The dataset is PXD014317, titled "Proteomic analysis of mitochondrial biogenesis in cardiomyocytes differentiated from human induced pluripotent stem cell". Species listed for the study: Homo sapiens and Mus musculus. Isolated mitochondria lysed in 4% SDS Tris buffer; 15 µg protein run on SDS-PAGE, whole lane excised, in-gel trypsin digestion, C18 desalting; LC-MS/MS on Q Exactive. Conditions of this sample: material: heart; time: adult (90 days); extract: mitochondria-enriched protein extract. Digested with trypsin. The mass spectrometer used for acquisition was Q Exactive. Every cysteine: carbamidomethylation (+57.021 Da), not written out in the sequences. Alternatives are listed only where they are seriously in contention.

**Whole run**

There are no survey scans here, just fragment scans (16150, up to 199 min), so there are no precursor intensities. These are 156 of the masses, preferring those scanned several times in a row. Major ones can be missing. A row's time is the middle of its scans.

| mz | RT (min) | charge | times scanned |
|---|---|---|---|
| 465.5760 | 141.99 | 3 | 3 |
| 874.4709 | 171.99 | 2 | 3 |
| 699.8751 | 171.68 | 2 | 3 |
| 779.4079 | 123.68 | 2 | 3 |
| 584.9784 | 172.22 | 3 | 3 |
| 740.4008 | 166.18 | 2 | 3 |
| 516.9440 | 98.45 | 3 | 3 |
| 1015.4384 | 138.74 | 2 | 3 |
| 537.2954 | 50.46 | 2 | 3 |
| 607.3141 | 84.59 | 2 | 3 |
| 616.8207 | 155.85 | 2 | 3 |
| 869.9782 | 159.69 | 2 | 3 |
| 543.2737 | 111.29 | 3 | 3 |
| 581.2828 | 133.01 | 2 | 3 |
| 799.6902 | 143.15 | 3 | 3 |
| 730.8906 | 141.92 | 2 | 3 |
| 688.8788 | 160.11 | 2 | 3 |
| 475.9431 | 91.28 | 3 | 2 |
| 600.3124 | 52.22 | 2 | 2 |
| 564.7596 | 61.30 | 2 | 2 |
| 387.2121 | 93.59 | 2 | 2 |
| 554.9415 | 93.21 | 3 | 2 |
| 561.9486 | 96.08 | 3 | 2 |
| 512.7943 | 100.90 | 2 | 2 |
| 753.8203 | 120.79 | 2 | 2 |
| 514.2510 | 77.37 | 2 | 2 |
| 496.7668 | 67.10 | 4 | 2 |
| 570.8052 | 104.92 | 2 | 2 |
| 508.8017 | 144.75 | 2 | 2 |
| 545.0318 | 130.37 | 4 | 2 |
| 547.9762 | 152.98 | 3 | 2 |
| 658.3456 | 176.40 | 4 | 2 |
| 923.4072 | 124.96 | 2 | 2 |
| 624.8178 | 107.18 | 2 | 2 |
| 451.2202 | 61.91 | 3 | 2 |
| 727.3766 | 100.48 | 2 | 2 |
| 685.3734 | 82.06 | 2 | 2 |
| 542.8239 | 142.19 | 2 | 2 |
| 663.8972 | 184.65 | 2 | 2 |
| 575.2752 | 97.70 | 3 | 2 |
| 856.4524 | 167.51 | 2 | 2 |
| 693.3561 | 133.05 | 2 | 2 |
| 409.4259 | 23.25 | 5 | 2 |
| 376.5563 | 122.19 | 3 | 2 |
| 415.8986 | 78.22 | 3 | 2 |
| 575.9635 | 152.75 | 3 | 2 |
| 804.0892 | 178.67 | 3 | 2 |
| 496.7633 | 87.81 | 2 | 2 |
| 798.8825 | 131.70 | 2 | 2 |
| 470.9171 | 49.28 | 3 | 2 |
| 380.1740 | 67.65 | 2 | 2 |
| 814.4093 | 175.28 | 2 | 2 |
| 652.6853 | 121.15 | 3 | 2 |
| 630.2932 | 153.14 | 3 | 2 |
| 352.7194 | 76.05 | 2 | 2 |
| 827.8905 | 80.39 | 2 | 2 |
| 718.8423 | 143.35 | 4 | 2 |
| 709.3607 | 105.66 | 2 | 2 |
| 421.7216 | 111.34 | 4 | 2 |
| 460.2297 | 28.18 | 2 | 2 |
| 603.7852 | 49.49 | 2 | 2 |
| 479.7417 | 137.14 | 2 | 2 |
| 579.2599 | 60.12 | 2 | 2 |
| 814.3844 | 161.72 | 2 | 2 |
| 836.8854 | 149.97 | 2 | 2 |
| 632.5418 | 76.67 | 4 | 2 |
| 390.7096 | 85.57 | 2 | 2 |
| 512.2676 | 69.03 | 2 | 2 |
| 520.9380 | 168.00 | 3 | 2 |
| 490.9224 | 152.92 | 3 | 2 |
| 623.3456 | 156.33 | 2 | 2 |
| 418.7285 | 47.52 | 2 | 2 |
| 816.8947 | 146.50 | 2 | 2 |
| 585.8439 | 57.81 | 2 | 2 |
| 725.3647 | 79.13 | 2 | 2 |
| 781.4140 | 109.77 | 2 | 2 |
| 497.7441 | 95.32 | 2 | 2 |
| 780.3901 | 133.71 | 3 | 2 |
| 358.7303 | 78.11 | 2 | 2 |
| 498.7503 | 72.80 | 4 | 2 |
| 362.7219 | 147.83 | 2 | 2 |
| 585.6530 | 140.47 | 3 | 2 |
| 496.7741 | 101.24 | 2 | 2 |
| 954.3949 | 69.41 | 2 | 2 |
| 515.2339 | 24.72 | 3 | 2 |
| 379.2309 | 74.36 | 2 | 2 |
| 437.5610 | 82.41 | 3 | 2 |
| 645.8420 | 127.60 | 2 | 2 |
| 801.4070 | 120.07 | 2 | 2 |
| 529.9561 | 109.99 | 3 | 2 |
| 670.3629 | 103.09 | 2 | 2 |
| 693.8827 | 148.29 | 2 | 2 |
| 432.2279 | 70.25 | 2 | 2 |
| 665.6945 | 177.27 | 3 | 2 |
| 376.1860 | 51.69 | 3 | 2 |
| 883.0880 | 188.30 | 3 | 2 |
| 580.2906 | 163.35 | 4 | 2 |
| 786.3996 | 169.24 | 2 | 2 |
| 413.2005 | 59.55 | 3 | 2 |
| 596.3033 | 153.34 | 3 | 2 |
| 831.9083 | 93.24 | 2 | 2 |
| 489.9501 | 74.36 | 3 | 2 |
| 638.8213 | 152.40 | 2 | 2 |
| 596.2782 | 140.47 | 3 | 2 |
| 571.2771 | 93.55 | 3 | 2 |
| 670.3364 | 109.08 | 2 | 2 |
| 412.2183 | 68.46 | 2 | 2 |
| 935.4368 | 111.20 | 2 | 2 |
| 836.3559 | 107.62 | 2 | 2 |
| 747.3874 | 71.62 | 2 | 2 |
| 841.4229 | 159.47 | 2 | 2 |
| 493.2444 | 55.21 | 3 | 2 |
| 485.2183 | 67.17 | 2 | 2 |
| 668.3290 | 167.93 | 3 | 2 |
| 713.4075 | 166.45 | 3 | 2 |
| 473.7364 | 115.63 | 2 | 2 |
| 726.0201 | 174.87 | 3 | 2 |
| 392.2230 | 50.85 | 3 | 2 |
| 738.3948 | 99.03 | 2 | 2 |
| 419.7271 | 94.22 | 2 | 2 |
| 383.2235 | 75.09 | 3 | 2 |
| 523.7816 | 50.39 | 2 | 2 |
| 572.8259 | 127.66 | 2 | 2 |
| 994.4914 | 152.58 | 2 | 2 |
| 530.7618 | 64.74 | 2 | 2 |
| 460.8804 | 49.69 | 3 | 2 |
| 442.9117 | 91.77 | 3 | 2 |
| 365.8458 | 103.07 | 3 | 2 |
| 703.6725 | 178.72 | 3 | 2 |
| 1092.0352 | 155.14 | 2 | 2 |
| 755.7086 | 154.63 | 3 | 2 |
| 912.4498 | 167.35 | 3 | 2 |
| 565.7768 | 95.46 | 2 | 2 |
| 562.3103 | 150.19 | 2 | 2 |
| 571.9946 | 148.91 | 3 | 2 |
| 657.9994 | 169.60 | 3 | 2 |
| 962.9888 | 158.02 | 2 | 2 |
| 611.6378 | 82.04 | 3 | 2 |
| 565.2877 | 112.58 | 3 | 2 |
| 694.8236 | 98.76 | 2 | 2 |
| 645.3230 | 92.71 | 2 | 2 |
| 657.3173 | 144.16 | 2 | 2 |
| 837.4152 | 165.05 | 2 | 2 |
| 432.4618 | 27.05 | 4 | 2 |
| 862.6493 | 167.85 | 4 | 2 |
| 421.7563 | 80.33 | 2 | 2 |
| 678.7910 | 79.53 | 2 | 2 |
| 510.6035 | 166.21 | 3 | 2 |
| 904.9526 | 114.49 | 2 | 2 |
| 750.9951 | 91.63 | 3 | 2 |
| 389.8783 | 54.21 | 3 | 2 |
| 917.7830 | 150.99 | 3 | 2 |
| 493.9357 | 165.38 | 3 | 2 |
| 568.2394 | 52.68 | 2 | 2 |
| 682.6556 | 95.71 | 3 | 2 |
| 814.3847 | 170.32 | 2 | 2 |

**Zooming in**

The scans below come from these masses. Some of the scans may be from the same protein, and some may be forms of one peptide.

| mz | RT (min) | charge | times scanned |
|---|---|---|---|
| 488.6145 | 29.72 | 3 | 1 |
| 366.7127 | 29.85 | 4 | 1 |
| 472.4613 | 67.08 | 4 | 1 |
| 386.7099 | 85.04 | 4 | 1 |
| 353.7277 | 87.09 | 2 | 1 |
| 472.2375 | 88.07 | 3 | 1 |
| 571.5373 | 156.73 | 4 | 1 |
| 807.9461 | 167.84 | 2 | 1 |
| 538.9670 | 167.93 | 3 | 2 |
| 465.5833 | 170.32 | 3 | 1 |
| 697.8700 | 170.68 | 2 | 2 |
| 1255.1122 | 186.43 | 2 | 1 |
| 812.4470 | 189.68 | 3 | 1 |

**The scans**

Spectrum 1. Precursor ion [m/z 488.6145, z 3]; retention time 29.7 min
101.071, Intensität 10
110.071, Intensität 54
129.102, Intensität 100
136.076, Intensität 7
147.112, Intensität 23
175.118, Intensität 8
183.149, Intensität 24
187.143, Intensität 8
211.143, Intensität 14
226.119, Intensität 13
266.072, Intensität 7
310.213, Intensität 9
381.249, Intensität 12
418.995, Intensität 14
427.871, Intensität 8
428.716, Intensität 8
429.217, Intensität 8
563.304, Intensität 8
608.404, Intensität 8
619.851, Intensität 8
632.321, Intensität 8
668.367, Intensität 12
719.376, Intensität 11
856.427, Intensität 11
Labelled peaks:
m/z 147.112: y1
m/z 719.376: y7
m/z 856.427: y8
m/z 428.716: y8++
m/z 563.304: y11++
m/z 619.851: y12++
m/z 668.367: y13++
m/z 608.404: b6
m/z 129.102: y1-H2O
m/z 211.143: b4-NH3++
m/z 310.213: int. PLV
m/z 381.249: int. PLVA
m/z 101.071: immonium Q
m/z 110.071: immonium H
m/z 429.217: y8++ isotope
Candidates:
1. KPLVAVHSNVSGQK (90%)

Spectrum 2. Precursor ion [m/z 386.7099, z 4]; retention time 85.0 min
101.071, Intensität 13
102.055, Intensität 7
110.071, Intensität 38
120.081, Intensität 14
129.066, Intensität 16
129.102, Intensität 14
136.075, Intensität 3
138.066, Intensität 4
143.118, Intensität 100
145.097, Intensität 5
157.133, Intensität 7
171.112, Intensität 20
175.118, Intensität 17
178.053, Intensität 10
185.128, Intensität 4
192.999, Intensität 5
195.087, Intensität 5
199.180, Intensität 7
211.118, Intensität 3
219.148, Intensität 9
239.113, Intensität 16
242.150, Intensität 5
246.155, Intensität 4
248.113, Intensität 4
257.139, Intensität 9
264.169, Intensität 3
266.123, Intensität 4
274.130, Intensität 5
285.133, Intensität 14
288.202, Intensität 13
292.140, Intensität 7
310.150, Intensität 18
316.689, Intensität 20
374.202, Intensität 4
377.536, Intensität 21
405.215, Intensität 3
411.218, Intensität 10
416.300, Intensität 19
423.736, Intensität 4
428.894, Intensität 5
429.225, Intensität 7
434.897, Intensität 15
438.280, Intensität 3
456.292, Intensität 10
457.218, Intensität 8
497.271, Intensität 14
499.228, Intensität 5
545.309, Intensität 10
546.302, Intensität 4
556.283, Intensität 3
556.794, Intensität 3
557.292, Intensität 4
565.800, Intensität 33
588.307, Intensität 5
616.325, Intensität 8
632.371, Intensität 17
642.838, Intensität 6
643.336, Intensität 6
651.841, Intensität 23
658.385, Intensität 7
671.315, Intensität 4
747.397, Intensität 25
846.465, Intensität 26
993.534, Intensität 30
Labelled peaks:
m/z 175.118: y1
m/z 288.202: y2
m/z 416.300: y3
m/z 632.371: y5
m/z 316.689: y5++
m/z 747.397: y6
m/z 374.202: y6++
m/z 846.465: y7
m/z 423.736: y7++
m/z 993.534: y8
m/z 497.271: y8++
m/z 565.800: y9++
m/z 377.536: y9+++
m/z 616.325: y10++
m/z 411.218: y10+++
m/z 651.841: y11++
m/z 434.897: y11+++
m/z 129.066: b2
m/z 242.150: b3
m/z 264.169: y4-H2O++
m/z 556.794: y9-H2O++
m/z 557.292: y9-NH3++
m/z 642.838: y11-H2O++
m/z 101.071: a2
m/z 143.118: int. GI-CO
m/z 157.133: int. IA-CO
m/z 171.112: int. GI
m/z 185.128: int. IA
m/z 211.118: int. TH-CO
m/z 239.113: int. TH
m/z 257.139: int. HF-CO
m/z 285.133: int. HF
m/z 292.140: int. ATH-H2O
m/z 310.150: int. ATH
m/z 457.218: int. ATHF
m/z 499.228: int. HFVD
m/z 102.055: immonium E
m/z 110.071: immonium H
m/z 120.081: immonium F
m/z 643.336: y11-H2O++ isotope
Candidates:
1. AGIATHFVDSEKLR (99%)

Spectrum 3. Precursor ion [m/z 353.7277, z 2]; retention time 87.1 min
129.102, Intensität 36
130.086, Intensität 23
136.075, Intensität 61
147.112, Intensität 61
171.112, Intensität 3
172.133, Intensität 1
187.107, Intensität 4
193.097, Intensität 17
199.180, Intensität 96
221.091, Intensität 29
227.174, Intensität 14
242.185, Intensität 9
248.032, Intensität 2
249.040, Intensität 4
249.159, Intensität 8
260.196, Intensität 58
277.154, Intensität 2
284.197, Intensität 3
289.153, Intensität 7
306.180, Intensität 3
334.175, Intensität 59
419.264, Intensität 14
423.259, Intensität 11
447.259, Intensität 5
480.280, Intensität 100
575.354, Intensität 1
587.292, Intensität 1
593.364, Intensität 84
Labelled peaks: none
Candidates: no peptide assigned

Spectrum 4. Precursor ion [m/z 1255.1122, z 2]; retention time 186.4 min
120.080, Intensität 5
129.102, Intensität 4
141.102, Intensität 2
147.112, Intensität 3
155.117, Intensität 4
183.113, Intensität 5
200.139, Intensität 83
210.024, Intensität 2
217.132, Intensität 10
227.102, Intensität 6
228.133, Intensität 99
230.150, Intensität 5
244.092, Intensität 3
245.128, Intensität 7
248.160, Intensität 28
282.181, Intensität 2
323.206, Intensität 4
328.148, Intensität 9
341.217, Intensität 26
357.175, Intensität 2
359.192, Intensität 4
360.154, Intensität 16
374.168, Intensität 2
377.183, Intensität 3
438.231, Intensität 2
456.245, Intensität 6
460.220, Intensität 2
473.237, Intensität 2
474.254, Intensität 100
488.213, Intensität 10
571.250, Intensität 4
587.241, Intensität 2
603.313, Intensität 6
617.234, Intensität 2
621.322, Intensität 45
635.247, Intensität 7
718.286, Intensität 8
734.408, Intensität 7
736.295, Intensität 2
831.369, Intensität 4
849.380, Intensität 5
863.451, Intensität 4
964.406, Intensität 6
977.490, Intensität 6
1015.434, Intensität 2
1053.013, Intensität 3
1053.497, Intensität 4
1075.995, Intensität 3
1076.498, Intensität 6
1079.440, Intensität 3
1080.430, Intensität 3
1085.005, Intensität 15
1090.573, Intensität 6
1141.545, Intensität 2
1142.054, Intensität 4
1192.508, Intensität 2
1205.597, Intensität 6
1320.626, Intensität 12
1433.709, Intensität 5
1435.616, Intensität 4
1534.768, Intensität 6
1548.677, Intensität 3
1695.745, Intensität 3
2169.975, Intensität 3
Labelled peaks:
m/z 147.112: y1
m/z 248.160: y2
m/z 474.254: y4
m/z 621.322: y5
m/z 734.408: y6
m/z 863.451: y7
m/z 977.490: y8
m/z 1090.573: y9
m/z 1205.597: y10
m/z 1320.626: y11
m/z 1433.709: y12
m/z 1534.768: y13
m/z 1085.005: y18++
m/z 1141.545: y19++
m/z 228.133: b2
m/z 341.217: b3
m/z 1076.498: b9
m/z 129.102: y1-H2O
m/z 230.150: y2-H2O
m/z 359.192: y3-H2O
m/z 456.245: y4-H2O
m/z 1075.995: y18-H2O++
m/z 323.206: b3-H2O
m/z 200.139: a2
m/z 217.132: int. PF-CO
m/z 227.102: int. PE
m/z 244.092: int. DQ
m/z 245.128: int. PF
m/z 328.148: int. PET
m/z 357.175: int. LNE
m/z 360.154: int. PFD
m/z 374.168: int. FPE
m/z 473.237: int. IPFD
m/z 488.213: int. PFDQ
m/z 635.247: int. PFDQM[Oxidation]
m/z 736.295: int. PFDQM[Oxidation]T
m/z 120.080: immonium F
m/z 1142.054: y19++ isotope
Candidates:
1. NIIPFDQM[Oxidation]TIDDLNEIFPETK (99%)

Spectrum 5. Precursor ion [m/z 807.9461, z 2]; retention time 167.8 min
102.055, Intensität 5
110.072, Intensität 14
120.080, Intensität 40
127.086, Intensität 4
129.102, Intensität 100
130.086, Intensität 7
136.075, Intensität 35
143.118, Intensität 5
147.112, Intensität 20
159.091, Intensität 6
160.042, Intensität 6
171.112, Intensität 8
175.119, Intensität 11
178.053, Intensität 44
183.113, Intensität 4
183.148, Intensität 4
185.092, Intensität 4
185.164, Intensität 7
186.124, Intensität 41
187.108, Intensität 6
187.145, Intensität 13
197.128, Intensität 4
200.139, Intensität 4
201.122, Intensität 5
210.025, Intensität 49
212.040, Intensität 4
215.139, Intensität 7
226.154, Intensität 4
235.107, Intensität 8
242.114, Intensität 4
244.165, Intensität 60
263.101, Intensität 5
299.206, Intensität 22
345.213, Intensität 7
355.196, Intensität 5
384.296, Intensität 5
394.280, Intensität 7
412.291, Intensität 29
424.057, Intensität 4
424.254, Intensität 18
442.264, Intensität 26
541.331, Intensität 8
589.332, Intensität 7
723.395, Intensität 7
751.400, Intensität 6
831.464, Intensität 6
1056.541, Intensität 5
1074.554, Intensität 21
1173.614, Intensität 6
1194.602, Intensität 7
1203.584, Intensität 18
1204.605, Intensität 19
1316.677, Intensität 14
Labelled peaks:
m/z 147.112: y1
m/z 244.165: y2
m/z 345.213: y3
m/z 442.264: y4
m/z 589.332: y5
m/z 831.464: y7
m/z 1074.554: y9
m/z 1203.584: y10
m/z 1316.677: y11
m/z 751.400: y13++
m/z 171.112: b2
m/z 299.206: b3
m/z 412.291: b4
m/z 541.331: b5
m/z 1173.614: b10
m/z 129.102: y1-H2O
m/z 130.086: y1-NH3
m/z 226.154: y2-H2O
m/z 424.254: y4-H2O
m/z 1056.541: y9-H2O
m/z 394.280: b4-H2O
m/z 143.118: a2
m/z 384.296: a4
m/z 186.124: int. GK
m/z 102.055: immonium E
m/z 120.080: immonium F
m/z 159.091: immonium W
Candidates:
1. IGKLEGWELFPTPK (99%)

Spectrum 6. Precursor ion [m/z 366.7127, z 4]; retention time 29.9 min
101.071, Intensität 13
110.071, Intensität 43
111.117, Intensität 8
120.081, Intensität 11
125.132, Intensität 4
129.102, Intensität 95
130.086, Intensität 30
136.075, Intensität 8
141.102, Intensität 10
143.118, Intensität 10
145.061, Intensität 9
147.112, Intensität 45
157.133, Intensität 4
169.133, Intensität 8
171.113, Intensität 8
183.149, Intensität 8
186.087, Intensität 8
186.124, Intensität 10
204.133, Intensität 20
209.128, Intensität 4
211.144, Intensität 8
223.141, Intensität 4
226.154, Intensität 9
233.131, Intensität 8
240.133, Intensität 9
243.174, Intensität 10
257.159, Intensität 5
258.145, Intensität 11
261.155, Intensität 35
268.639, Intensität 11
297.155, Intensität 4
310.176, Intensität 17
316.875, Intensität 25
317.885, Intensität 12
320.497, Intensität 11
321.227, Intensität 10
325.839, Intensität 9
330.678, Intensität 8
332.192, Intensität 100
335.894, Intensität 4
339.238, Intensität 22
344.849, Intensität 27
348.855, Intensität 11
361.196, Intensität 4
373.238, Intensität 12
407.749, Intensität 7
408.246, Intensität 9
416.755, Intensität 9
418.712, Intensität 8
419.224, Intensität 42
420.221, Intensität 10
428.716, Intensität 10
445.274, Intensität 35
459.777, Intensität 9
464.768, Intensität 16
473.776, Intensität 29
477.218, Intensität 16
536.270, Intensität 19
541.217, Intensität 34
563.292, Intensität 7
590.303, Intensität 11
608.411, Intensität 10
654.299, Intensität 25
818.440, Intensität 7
The same neutral mass as scan 1, in a different charge state and at about the same time. The peaks in common include that scan's b6, y1 and y8++.
Labelled peaks:
m/z 147.112: y1
m/z 332.192: y3
m/z 419.224: y4
m/z 428.716: y8++
m/z 226.154: b2
m/z 339.238: b3
m/z 608.411: b6
m/z 373.238: b7++
m/z 416.755: b8++
m/z 473.776: b9++
m/z 129.102: y1-H2O
m/z 130.086: y1-NH3
m/z 257.159: y2-H2O
m/z 258.145: y2-NH3
m/z 209.128: b2-NH3
m/z 321.227: b3-H2O
m/z 211.144: b4-NH3++
m/z 407.749: b8-H2O++
m/z 408.246: b8-NH3++
m/z 464.768: b9-H2O++
m/z 143.118: int. VA-CO
m/z 145.061: int. SG
m/z 171.113: int. VA
m/z 186.087: int. GQ
m/z 101.071: immonium Q
m/z 110.071: immonium H
Candidates:
1. KPLVAVHSNVSGQK (99%)
Further peaks fit a co-eluting peptide: M[Oxidation]GHAGAIIAGGK (3+, m/z 366.86): y2 204.133, y3 261.155, y5 445.274, b6 541.217, b7 654.299

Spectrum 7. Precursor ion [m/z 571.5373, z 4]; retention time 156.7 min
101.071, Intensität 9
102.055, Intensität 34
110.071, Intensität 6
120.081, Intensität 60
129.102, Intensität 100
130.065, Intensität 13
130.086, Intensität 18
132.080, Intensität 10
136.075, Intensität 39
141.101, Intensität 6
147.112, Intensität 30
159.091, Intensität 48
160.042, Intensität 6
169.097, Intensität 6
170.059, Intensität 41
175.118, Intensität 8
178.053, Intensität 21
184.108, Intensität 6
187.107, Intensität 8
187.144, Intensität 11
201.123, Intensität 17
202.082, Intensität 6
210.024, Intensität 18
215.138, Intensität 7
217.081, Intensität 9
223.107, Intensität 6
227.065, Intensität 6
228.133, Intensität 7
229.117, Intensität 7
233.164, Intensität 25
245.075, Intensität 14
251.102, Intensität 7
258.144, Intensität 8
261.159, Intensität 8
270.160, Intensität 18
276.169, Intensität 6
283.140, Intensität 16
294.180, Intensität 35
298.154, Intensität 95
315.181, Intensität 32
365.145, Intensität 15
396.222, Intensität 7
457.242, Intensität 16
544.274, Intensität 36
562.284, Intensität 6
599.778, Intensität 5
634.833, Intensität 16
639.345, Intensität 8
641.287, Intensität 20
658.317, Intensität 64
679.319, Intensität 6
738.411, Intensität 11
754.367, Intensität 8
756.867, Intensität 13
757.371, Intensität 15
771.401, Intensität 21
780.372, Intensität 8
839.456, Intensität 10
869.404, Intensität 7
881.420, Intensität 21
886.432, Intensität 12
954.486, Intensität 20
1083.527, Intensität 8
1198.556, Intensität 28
Labelled peaks:
m/z 147.112: y1
m/z 294.180: y2
m/z 457.242: y3
m/z 544.274: y4
m/z 658.317: y5
m/z 771.401: y6
m/z 886.432: y7
m/z 315.181: b2
m/z 634.833: b11++
m/z 756.867: b13++
m/z 129.102: y1-H2O
m/z 130.086: y1-NH3
m/z 276.169: y2-H2O
m/z 641.287: y5-NH3
m/z 754.367: y6-NH3
m/z 869.404: y7-NH3
m/z 298.154: b2-NH3
m/z 141.101: int. PA-CO
m/z 169.097: int. PA
m/z 201.123: int. VT
m/z 202.082: int. NS
m/z 217.081: int. TD
m/z 223.107: int. SY-CO
m/z 227.065: int. DE-H2O
m/z 228.133: int. NL
m/z 229.117: int. DL
m/z 245.075: int. DE
m/z 251.102: int. SY
m/z 283.140: int. PAN
m/z 365.145: int. NSY
m/z 396.222: int. PANL
m/z 639.345: int. PANLKD
m/z 102.055: immonium E
m/z 120.081: immonium F
m/z 136.075: immonium Y
m/z 159.091: immonium W
m/z 757.371: b13++ isotope
Candidates:
1. WKPANLKDVTDEDLNSYFK (99%)

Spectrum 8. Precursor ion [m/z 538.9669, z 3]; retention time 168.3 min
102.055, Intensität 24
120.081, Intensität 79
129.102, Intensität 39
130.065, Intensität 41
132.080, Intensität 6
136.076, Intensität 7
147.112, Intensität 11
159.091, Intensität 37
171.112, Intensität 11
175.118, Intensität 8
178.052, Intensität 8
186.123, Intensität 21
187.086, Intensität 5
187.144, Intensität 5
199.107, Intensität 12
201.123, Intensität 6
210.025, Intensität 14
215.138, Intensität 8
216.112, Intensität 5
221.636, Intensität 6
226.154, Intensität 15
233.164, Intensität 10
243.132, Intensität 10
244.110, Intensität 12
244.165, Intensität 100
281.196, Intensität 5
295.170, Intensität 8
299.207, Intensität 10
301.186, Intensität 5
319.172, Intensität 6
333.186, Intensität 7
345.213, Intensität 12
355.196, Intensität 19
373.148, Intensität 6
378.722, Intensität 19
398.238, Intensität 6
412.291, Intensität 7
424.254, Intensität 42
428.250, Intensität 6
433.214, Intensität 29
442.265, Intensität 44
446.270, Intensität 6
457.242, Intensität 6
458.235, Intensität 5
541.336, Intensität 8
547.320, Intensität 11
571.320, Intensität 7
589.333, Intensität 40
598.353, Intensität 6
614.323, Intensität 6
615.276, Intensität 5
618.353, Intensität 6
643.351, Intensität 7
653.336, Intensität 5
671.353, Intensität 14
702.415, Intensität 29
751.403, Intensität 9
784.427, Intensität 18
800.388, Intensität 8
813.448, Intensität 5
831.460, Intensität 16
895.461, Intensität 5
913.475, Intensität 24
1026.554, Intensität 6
Same neutral mass as scan 5, in a different charge state and at about the same time. Recurring here: scan 5's b5, y1, y2, y3, y4, y5, y7 and y13++.
Labelled peaks:
m/z 147.112: y1
m/z 244.165: y2
m/z 345.213: y3
m/z 442.265: y4
m/z 221.636: y4++
m/z 589.333: y5
m/z 295.170: y5++
m/z 702.415: y6
m/z 831.460: y7
m/z 751.403: y13++
m/z 171.112: b2
m/z 299.207: b3
m/z 412.291: b4
m/z 541.336: b5
m/z 598.353: b6
m/z 784.427: b7
m/z 913.475: b8
m/z 457.242: b8++
m/z 1026.554: b9
m/z 129.102: y1-H2O
m/z 226.154: y2-H2O
m/z 424.254: y4-H2O
m/z 571.320: y5-H2O
m/z 813.448: y7-H2O
m/z 281.196: b3-H2O
m/z 895.461: b8-H2O
m/z 186.123: int. GK
m/z 199.107: int. PT
m/z 215.138: int. LE-CO
m/z 216.112: int. GW-CO
m/z 243.132: int. LE
m/z 244.110: int. GW
m/z 373.148: int. EGW
m/z 428.250: int. GKLE
m/z 102.055: immonium E
m/z 120.081: immonium F
m/z 159.091: immonium W
Candidates:
1. IGKLEGWELFPTPK (99%)

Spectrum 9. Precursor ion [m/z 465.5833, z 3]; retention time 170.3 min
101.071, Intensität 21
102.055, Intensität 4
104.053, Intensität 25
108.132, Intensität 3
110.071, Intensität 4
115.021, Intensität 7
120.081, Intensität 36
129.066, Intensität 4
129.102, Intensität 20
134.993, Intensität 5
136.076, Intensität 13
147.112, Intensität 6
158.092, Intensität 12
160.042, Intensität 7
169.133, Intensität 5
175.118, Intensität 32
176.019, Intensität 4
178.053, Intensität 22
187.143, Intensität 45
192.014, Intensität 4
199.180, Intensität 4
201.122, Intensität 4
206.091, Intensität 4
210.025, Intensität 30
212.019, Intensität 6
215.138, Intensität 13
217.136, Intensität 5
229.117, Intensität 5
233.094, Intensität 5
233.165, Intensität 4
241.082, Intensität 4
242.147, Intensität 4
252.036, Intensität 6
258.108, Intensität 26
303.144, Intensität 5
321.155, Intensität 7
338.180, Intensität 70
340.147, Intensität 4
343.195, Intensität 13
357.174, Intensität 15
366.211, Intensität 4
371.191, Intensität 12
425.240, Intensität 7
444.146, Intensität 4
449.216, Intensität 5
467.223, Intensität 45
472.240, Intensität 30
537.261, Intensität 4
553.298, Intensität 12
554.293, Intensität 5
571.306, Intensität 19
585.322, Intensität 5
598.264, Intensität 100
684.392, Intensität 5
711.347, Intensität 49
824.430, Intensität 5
Labelled peaks:
m/z 175.118: y1
m/z 338.180: y2
m/z 467.223: y3
m/z 598.264: y4
m/z 711.347: y5
m/z 824.430: y6
m/z 215.138: b2
m/z 343.195: b3
m/z 472.240: b4
m/z 571.306: b5
m/z 684.392: b6
m/z 158.092: y1-NH3
m/z 321.155: y2-NH3
m/z 449.216: y3-H2O
m/z 553.298: b5-H2O
m/z 187.143: a2
m/z 201.122: int. EV-CO
m/z 229.117: int. EV
m/z 242.147: int. LQ
m/z 258.108: int. QE
m/z 357.174: int. QEV
m/z 371.191: int. LQE
m/z 101.071: immonium Q
m/z 102.055: immonium E
m/z 104.053: immonium M
m/z 136.076: immonium Y
Candidates:
1. TLQEVLIMEYR (99%)

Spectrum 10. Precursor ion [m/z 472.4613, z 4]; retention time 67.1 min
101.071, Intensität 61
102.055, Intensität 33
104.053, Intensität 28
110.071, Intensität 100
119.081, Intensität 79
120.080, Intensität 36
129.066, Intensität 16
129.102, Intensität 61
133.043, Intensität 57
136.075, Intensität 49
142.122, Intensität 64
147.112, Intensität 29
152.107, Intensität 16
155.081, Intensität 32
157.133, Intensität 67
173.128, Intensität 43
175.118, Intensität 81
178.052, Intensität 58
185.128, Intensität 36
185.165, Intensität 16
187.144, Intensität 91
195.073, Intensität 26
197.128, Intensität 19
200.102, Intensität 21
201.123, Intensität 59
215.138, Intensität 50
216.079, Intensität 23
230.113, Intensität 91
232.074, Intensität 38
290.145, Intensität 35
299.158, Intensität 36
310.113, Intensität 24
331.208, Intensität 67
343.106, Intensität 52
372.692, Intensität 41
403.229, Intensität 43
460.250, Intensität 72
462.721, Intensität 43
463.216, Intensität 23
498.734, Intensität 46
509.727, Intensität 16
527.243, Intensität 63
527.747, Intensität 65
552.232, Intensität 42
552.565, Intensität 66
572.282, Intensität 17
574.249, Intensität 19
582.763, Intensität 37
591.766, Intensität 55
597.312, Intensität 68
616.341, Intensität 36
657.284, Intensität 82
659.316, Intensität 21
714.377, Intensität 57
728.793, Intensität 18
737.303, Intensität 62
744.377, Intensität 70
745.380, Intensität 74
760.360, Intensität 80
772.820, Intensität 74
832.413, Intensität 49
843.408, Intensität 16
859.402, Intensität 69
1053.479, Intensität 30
Labelled peaks:
m/z 175.118: y1
m/z 331.208: y3
m/z 460.250: y4
m/z 597.312: y5
m/z 299.158: y5++
m/z 744.377: y6
m/z 372.692: y6++
m/z 859.402: y7
m/z 498.734: y8++
m/z 1053.479: y9
m/z 527.243: y9++
m/z 591.766: y10++
m/z 657.284: y11++
m/z 737.303: y12++
m/z 772.820: y13++
m/z 215.138: b2
m/z 582.763: y10-H2O++
m/z 728.793: y12-NH3++
m/z 197.128: b2-H2O
m/z 187.144: a2
m/z 200.102: int. QA
m/z 230.113: int. TQ
m/z 232.074: int. AC
m/z 310.113: int. GHD
m/z 101.071: immonium Q
m/z 102.055: immonium E
m/z 104.053: immonium M
m/z 110.071: immonium H
m/z 120.080: immonium F
m/z 133.043: immonium C(cam)
m/z 527.747: y9++ isotope
Candidates:
1. ITQACMEGHDFHEGVR (99%)
Further peaks fit a co-eluting peptide: LSENVIDR (2+, m/z 473.25): b2 201.123, y2 290.145, y3 403.229, y5 616.341, y6 745.380, y7 832.413

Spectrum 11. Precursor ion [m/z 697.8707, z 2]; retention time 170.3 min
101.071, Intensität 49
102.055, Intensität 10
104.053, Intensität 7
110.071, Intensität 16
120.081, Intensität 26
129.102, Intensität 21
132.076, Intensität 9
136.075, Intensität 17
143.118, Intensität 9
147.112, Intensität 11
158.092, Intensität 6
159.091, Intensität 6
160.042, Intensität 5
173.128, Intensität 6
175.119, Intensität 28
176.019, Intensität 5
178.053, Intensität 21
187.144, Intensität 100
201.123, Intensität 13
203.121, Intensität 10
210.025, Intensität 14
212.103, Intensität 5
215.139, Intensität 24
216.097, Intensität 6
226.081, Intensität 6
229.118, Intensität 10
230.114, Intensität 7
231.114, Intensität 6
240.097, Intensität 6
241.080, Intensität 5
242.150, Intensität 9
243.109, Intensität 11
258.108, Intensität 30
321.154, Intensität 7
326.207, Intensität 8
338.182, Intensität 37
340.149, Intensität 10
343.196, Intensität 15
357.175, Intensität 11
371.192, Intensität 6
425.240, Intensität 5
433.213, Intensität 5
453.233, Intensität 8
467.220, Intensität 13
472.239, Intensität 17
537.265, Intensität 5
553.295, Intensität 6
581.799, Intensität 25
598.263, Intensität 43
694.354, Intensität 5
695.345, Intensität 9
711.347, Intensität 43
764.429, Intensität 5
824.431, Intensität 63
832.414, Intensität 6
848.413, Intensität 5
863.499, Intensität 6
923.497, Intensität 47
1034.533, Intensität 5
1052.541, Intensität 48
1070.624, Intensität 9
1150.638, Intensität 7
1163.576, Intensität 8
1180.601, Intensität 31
Same neutral mass as scan 9, at another charge and at about the same time. Recurring here: that scan's b3, b4, y1, y2, y3, y4, y5 and y6.
Labelled peaks:
m/z 175.119: y1
m/z 338.182: y2
m/z 467.220: y3
m/z 598.263: y4
m/z 711.347: y5
m/z 824.431: y6
m/z 923.497: y7
m/z 1052.541: y8
m/z 1180.601: y9
m/z 215.139: b2
m/z 343.196: b3
m/z 472.239: b4
m/z 158.092: y1-NH3
m/z 321.154: y2-NH3
m/z 1034.533: y8-H2O
m/z 1163.576: y9-NH3
m/z 581.799: y9-H2O++
m/z 553.295: b5-H2O
m/z 187.144: a2
m/z 201.123: int. EV-CO
m/z 229.118: int. EV
m/z 230.114: int. QE-CO
m/z 240.097: int. QE-H2O
m/z 242.150: int. LQ
m/z 258.108: int. QE
m/z 357.175: int. QEV
m/z 371.192: int. LQE
m/z 101.071: immonium Q
m/z 102.055: immonium E
m/z 104.053: immonium M
m/z 136.075: immonium Y
Candidates:
1. TLQEVLIMEYR (99%)

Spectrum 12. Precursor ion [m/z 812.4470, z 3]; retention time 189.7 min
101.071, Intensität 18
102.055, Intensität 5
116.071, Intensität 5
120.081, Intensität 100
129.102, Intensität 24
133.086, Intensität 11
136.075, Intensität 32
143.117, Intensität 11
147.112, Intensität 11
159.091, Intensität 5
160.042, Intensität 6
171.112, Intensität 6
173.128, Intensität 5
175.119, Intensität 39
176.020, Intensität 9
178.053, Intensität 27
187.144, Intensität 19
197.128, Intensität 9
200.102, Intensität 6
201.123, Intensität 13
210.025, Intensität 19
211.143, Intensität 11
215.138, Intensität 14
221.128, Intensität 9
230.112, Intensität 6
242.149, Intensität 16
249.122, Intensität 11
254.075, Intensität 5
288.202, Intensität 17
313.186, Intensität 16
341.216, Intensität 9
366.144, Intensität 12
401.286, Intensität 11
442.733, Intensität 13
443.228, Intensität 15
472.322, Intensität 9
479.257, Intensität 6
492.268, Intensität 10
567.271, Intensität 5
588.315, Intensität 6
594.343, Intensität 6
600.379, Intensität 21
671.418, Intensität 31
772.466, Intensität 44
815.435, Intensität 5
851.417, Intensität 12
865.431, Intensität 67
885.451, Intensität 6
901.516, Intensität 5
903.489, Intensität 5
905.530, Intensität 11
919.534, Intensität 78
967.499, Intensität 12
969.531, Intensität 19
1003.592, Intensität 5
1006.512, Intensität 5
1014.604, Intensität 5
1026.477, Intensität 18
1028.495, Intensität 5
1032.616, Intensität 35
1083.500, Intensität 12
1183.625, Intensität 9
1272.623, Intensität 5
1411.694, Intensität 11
Labelled peaks:
m/z 175.119: y1
m/z 288.202: y2
m/z 401.286: y3
m/z 472.322: y4
m/z 600.379: y5
m/z 671.418: y6
m/z 772.466: y7
m/z 919.534: y8
m/z 1032.616: y9
m/z 200.102: b2
m/z 313.186: b3
m/z 588.315: b5
m/z 815.435: b7
m/z 901.516: y8-H2O
m/z 1014.604: y9-H2O
m/z 443.228: b4-NH3
m/z 885.451: b8-NH3
m/z 1272.623: b12-H2O
m/z 101.071: a1
m/z 173.128: int. SL-CO
m/z 201.123: int. SL
m/z 221.128: int. FT-CO
m/z 242.149: int. QL
m/z 249.122: int. FT
m/z 120.081: immonium F
Candidates:
1. QALFQLNSVDSSLLFTAQALLR (99%)

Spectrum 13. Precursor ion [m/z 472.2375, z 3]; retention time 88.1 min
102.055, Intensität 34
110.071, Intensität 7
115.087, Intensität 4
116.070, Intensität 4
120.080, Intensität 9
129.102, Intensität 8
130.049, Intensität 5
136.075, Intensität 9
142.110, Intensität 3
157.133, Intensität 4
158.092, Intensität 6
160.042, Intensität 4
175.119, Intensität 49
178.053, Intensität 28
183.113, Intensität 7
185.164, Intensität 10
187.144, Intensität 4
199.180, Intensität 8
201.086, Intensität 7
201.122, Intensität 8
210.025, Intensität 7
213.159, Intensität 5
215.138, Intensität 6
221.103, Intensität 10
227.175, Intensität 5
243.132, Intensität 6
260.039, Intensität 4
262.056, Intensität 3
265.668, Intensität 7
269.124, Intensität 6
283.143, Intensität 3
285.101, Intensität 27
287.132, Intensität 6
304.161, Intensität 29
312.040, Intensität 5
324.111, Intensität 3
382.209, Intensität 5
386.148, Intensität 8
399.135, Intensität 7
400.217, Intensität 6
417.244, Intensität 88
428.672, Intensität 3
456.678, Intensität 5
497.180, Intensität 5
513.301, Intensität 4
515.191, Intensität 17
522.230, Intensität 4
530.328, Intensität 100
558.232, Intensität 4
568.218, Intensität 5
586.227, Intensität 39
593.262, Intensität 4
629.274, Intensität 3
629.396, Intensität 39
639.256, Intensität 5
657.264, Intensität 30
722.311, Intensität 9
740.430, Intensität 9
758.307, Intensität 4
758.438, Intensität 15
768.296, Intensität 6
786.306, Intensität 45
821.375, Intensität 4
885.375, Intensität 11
Labelled peaks:
m/z 175.119: y1
m/z 304.161: y2
m/z 417.244: y3
m/z 530.328: y4
m/z 265.668: y4++
m/z 629.396: y5
m/z 758.438: y6
m/z 285.101: b2
m/z 386.148: b3
m/z 515.191: b4
m/z 586.227: b5
m/z 657.264: b6
m/z 786.306: b7
m/z 885.375: b8
m/z 158.092: y1-NH3
m/z 287.132: y2-NH3
m/z 400.217: y3-NH3
m/z 513.301: y4-NH3
m/z 740.430: y6-H2O
m/z 221.103: b2-CH4SO
m/z 497.180: b4-H2O
m/z 522.230: b5-CH4SO
m/z 568.218: b5-H2O
m/z 593.262: b6-CH4SO
m/z 639.256: b6-H2O
m/z 722.311: b7-CH4SO
m/z 768.296: b7-H2O
m/z 821.375: b8-CH4SO
m/z 558.232: a5
m/z 629.274: a6
m/z 758.307: a7
m/z 185.164: int. VL-CO
m/z 199.180: int. LL-CO
m/z 201.086: int. EA
m/z 213.159: int. VL
m/z 215.138: int. LE-CO
m/z 227.175: int. LL
m/z 243.132: int. LE
m/z 102.055: immonium E
m/z 110.071: immonium H
Candidates:
1. M[Oxidation]HTEAAEVLLER (95%)

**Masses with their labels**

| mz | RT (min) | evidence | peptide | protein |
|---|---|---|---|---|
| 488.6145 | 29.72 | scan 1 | KPLVAVHSNVSGQK | Mcat |
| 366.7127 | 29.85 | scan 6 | KPLVAVHSNVSGQK | Mcat |
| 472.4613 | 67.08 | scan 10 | ITQACMEGHDFHEGVR | Hibch |
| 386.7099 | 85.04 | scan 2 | AGIATHFVDSEKLR | Hibch |
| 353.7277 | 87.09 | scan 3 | not assigned | - |
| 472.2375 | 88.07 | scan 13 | M[Oxidation]HTEAAEVLLER | Hibch |
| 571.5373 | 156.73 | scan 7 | WKPANLKDVTDEDLNSYFK | Hibch |
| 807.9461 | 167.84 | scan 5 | IGKLEGWELFPTPK | Ndufa11 |
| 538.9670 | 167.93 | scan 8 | IGKLEGWELFPTPK | Ndufa11 |
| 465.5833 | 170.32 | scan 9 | TLQEVLIMEYR | Hibch |
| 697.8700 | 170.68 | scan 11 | TLQEVLIMEYR | Hibch |
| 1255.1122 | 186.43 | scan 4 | NIIPFDQM[Oxidation]TIDDLNEIFPETK | Atp5pd |
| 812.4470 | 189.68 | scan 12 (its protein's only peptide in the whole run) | QALFQLNSVDSSLLFTAQALLR | Nudt13 (rests on one peptide) |

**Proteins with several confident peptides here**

- Scans 2, 7, 9, 10, 11 and 13: 5 peptides of 3-hydroxyisobutyryl-CoA hydrolase, mitochondrial (Hibch, Q8QZS1). These scans cover residues 30-41, 209-222, 320-346 and 358-376 of its 385 residues.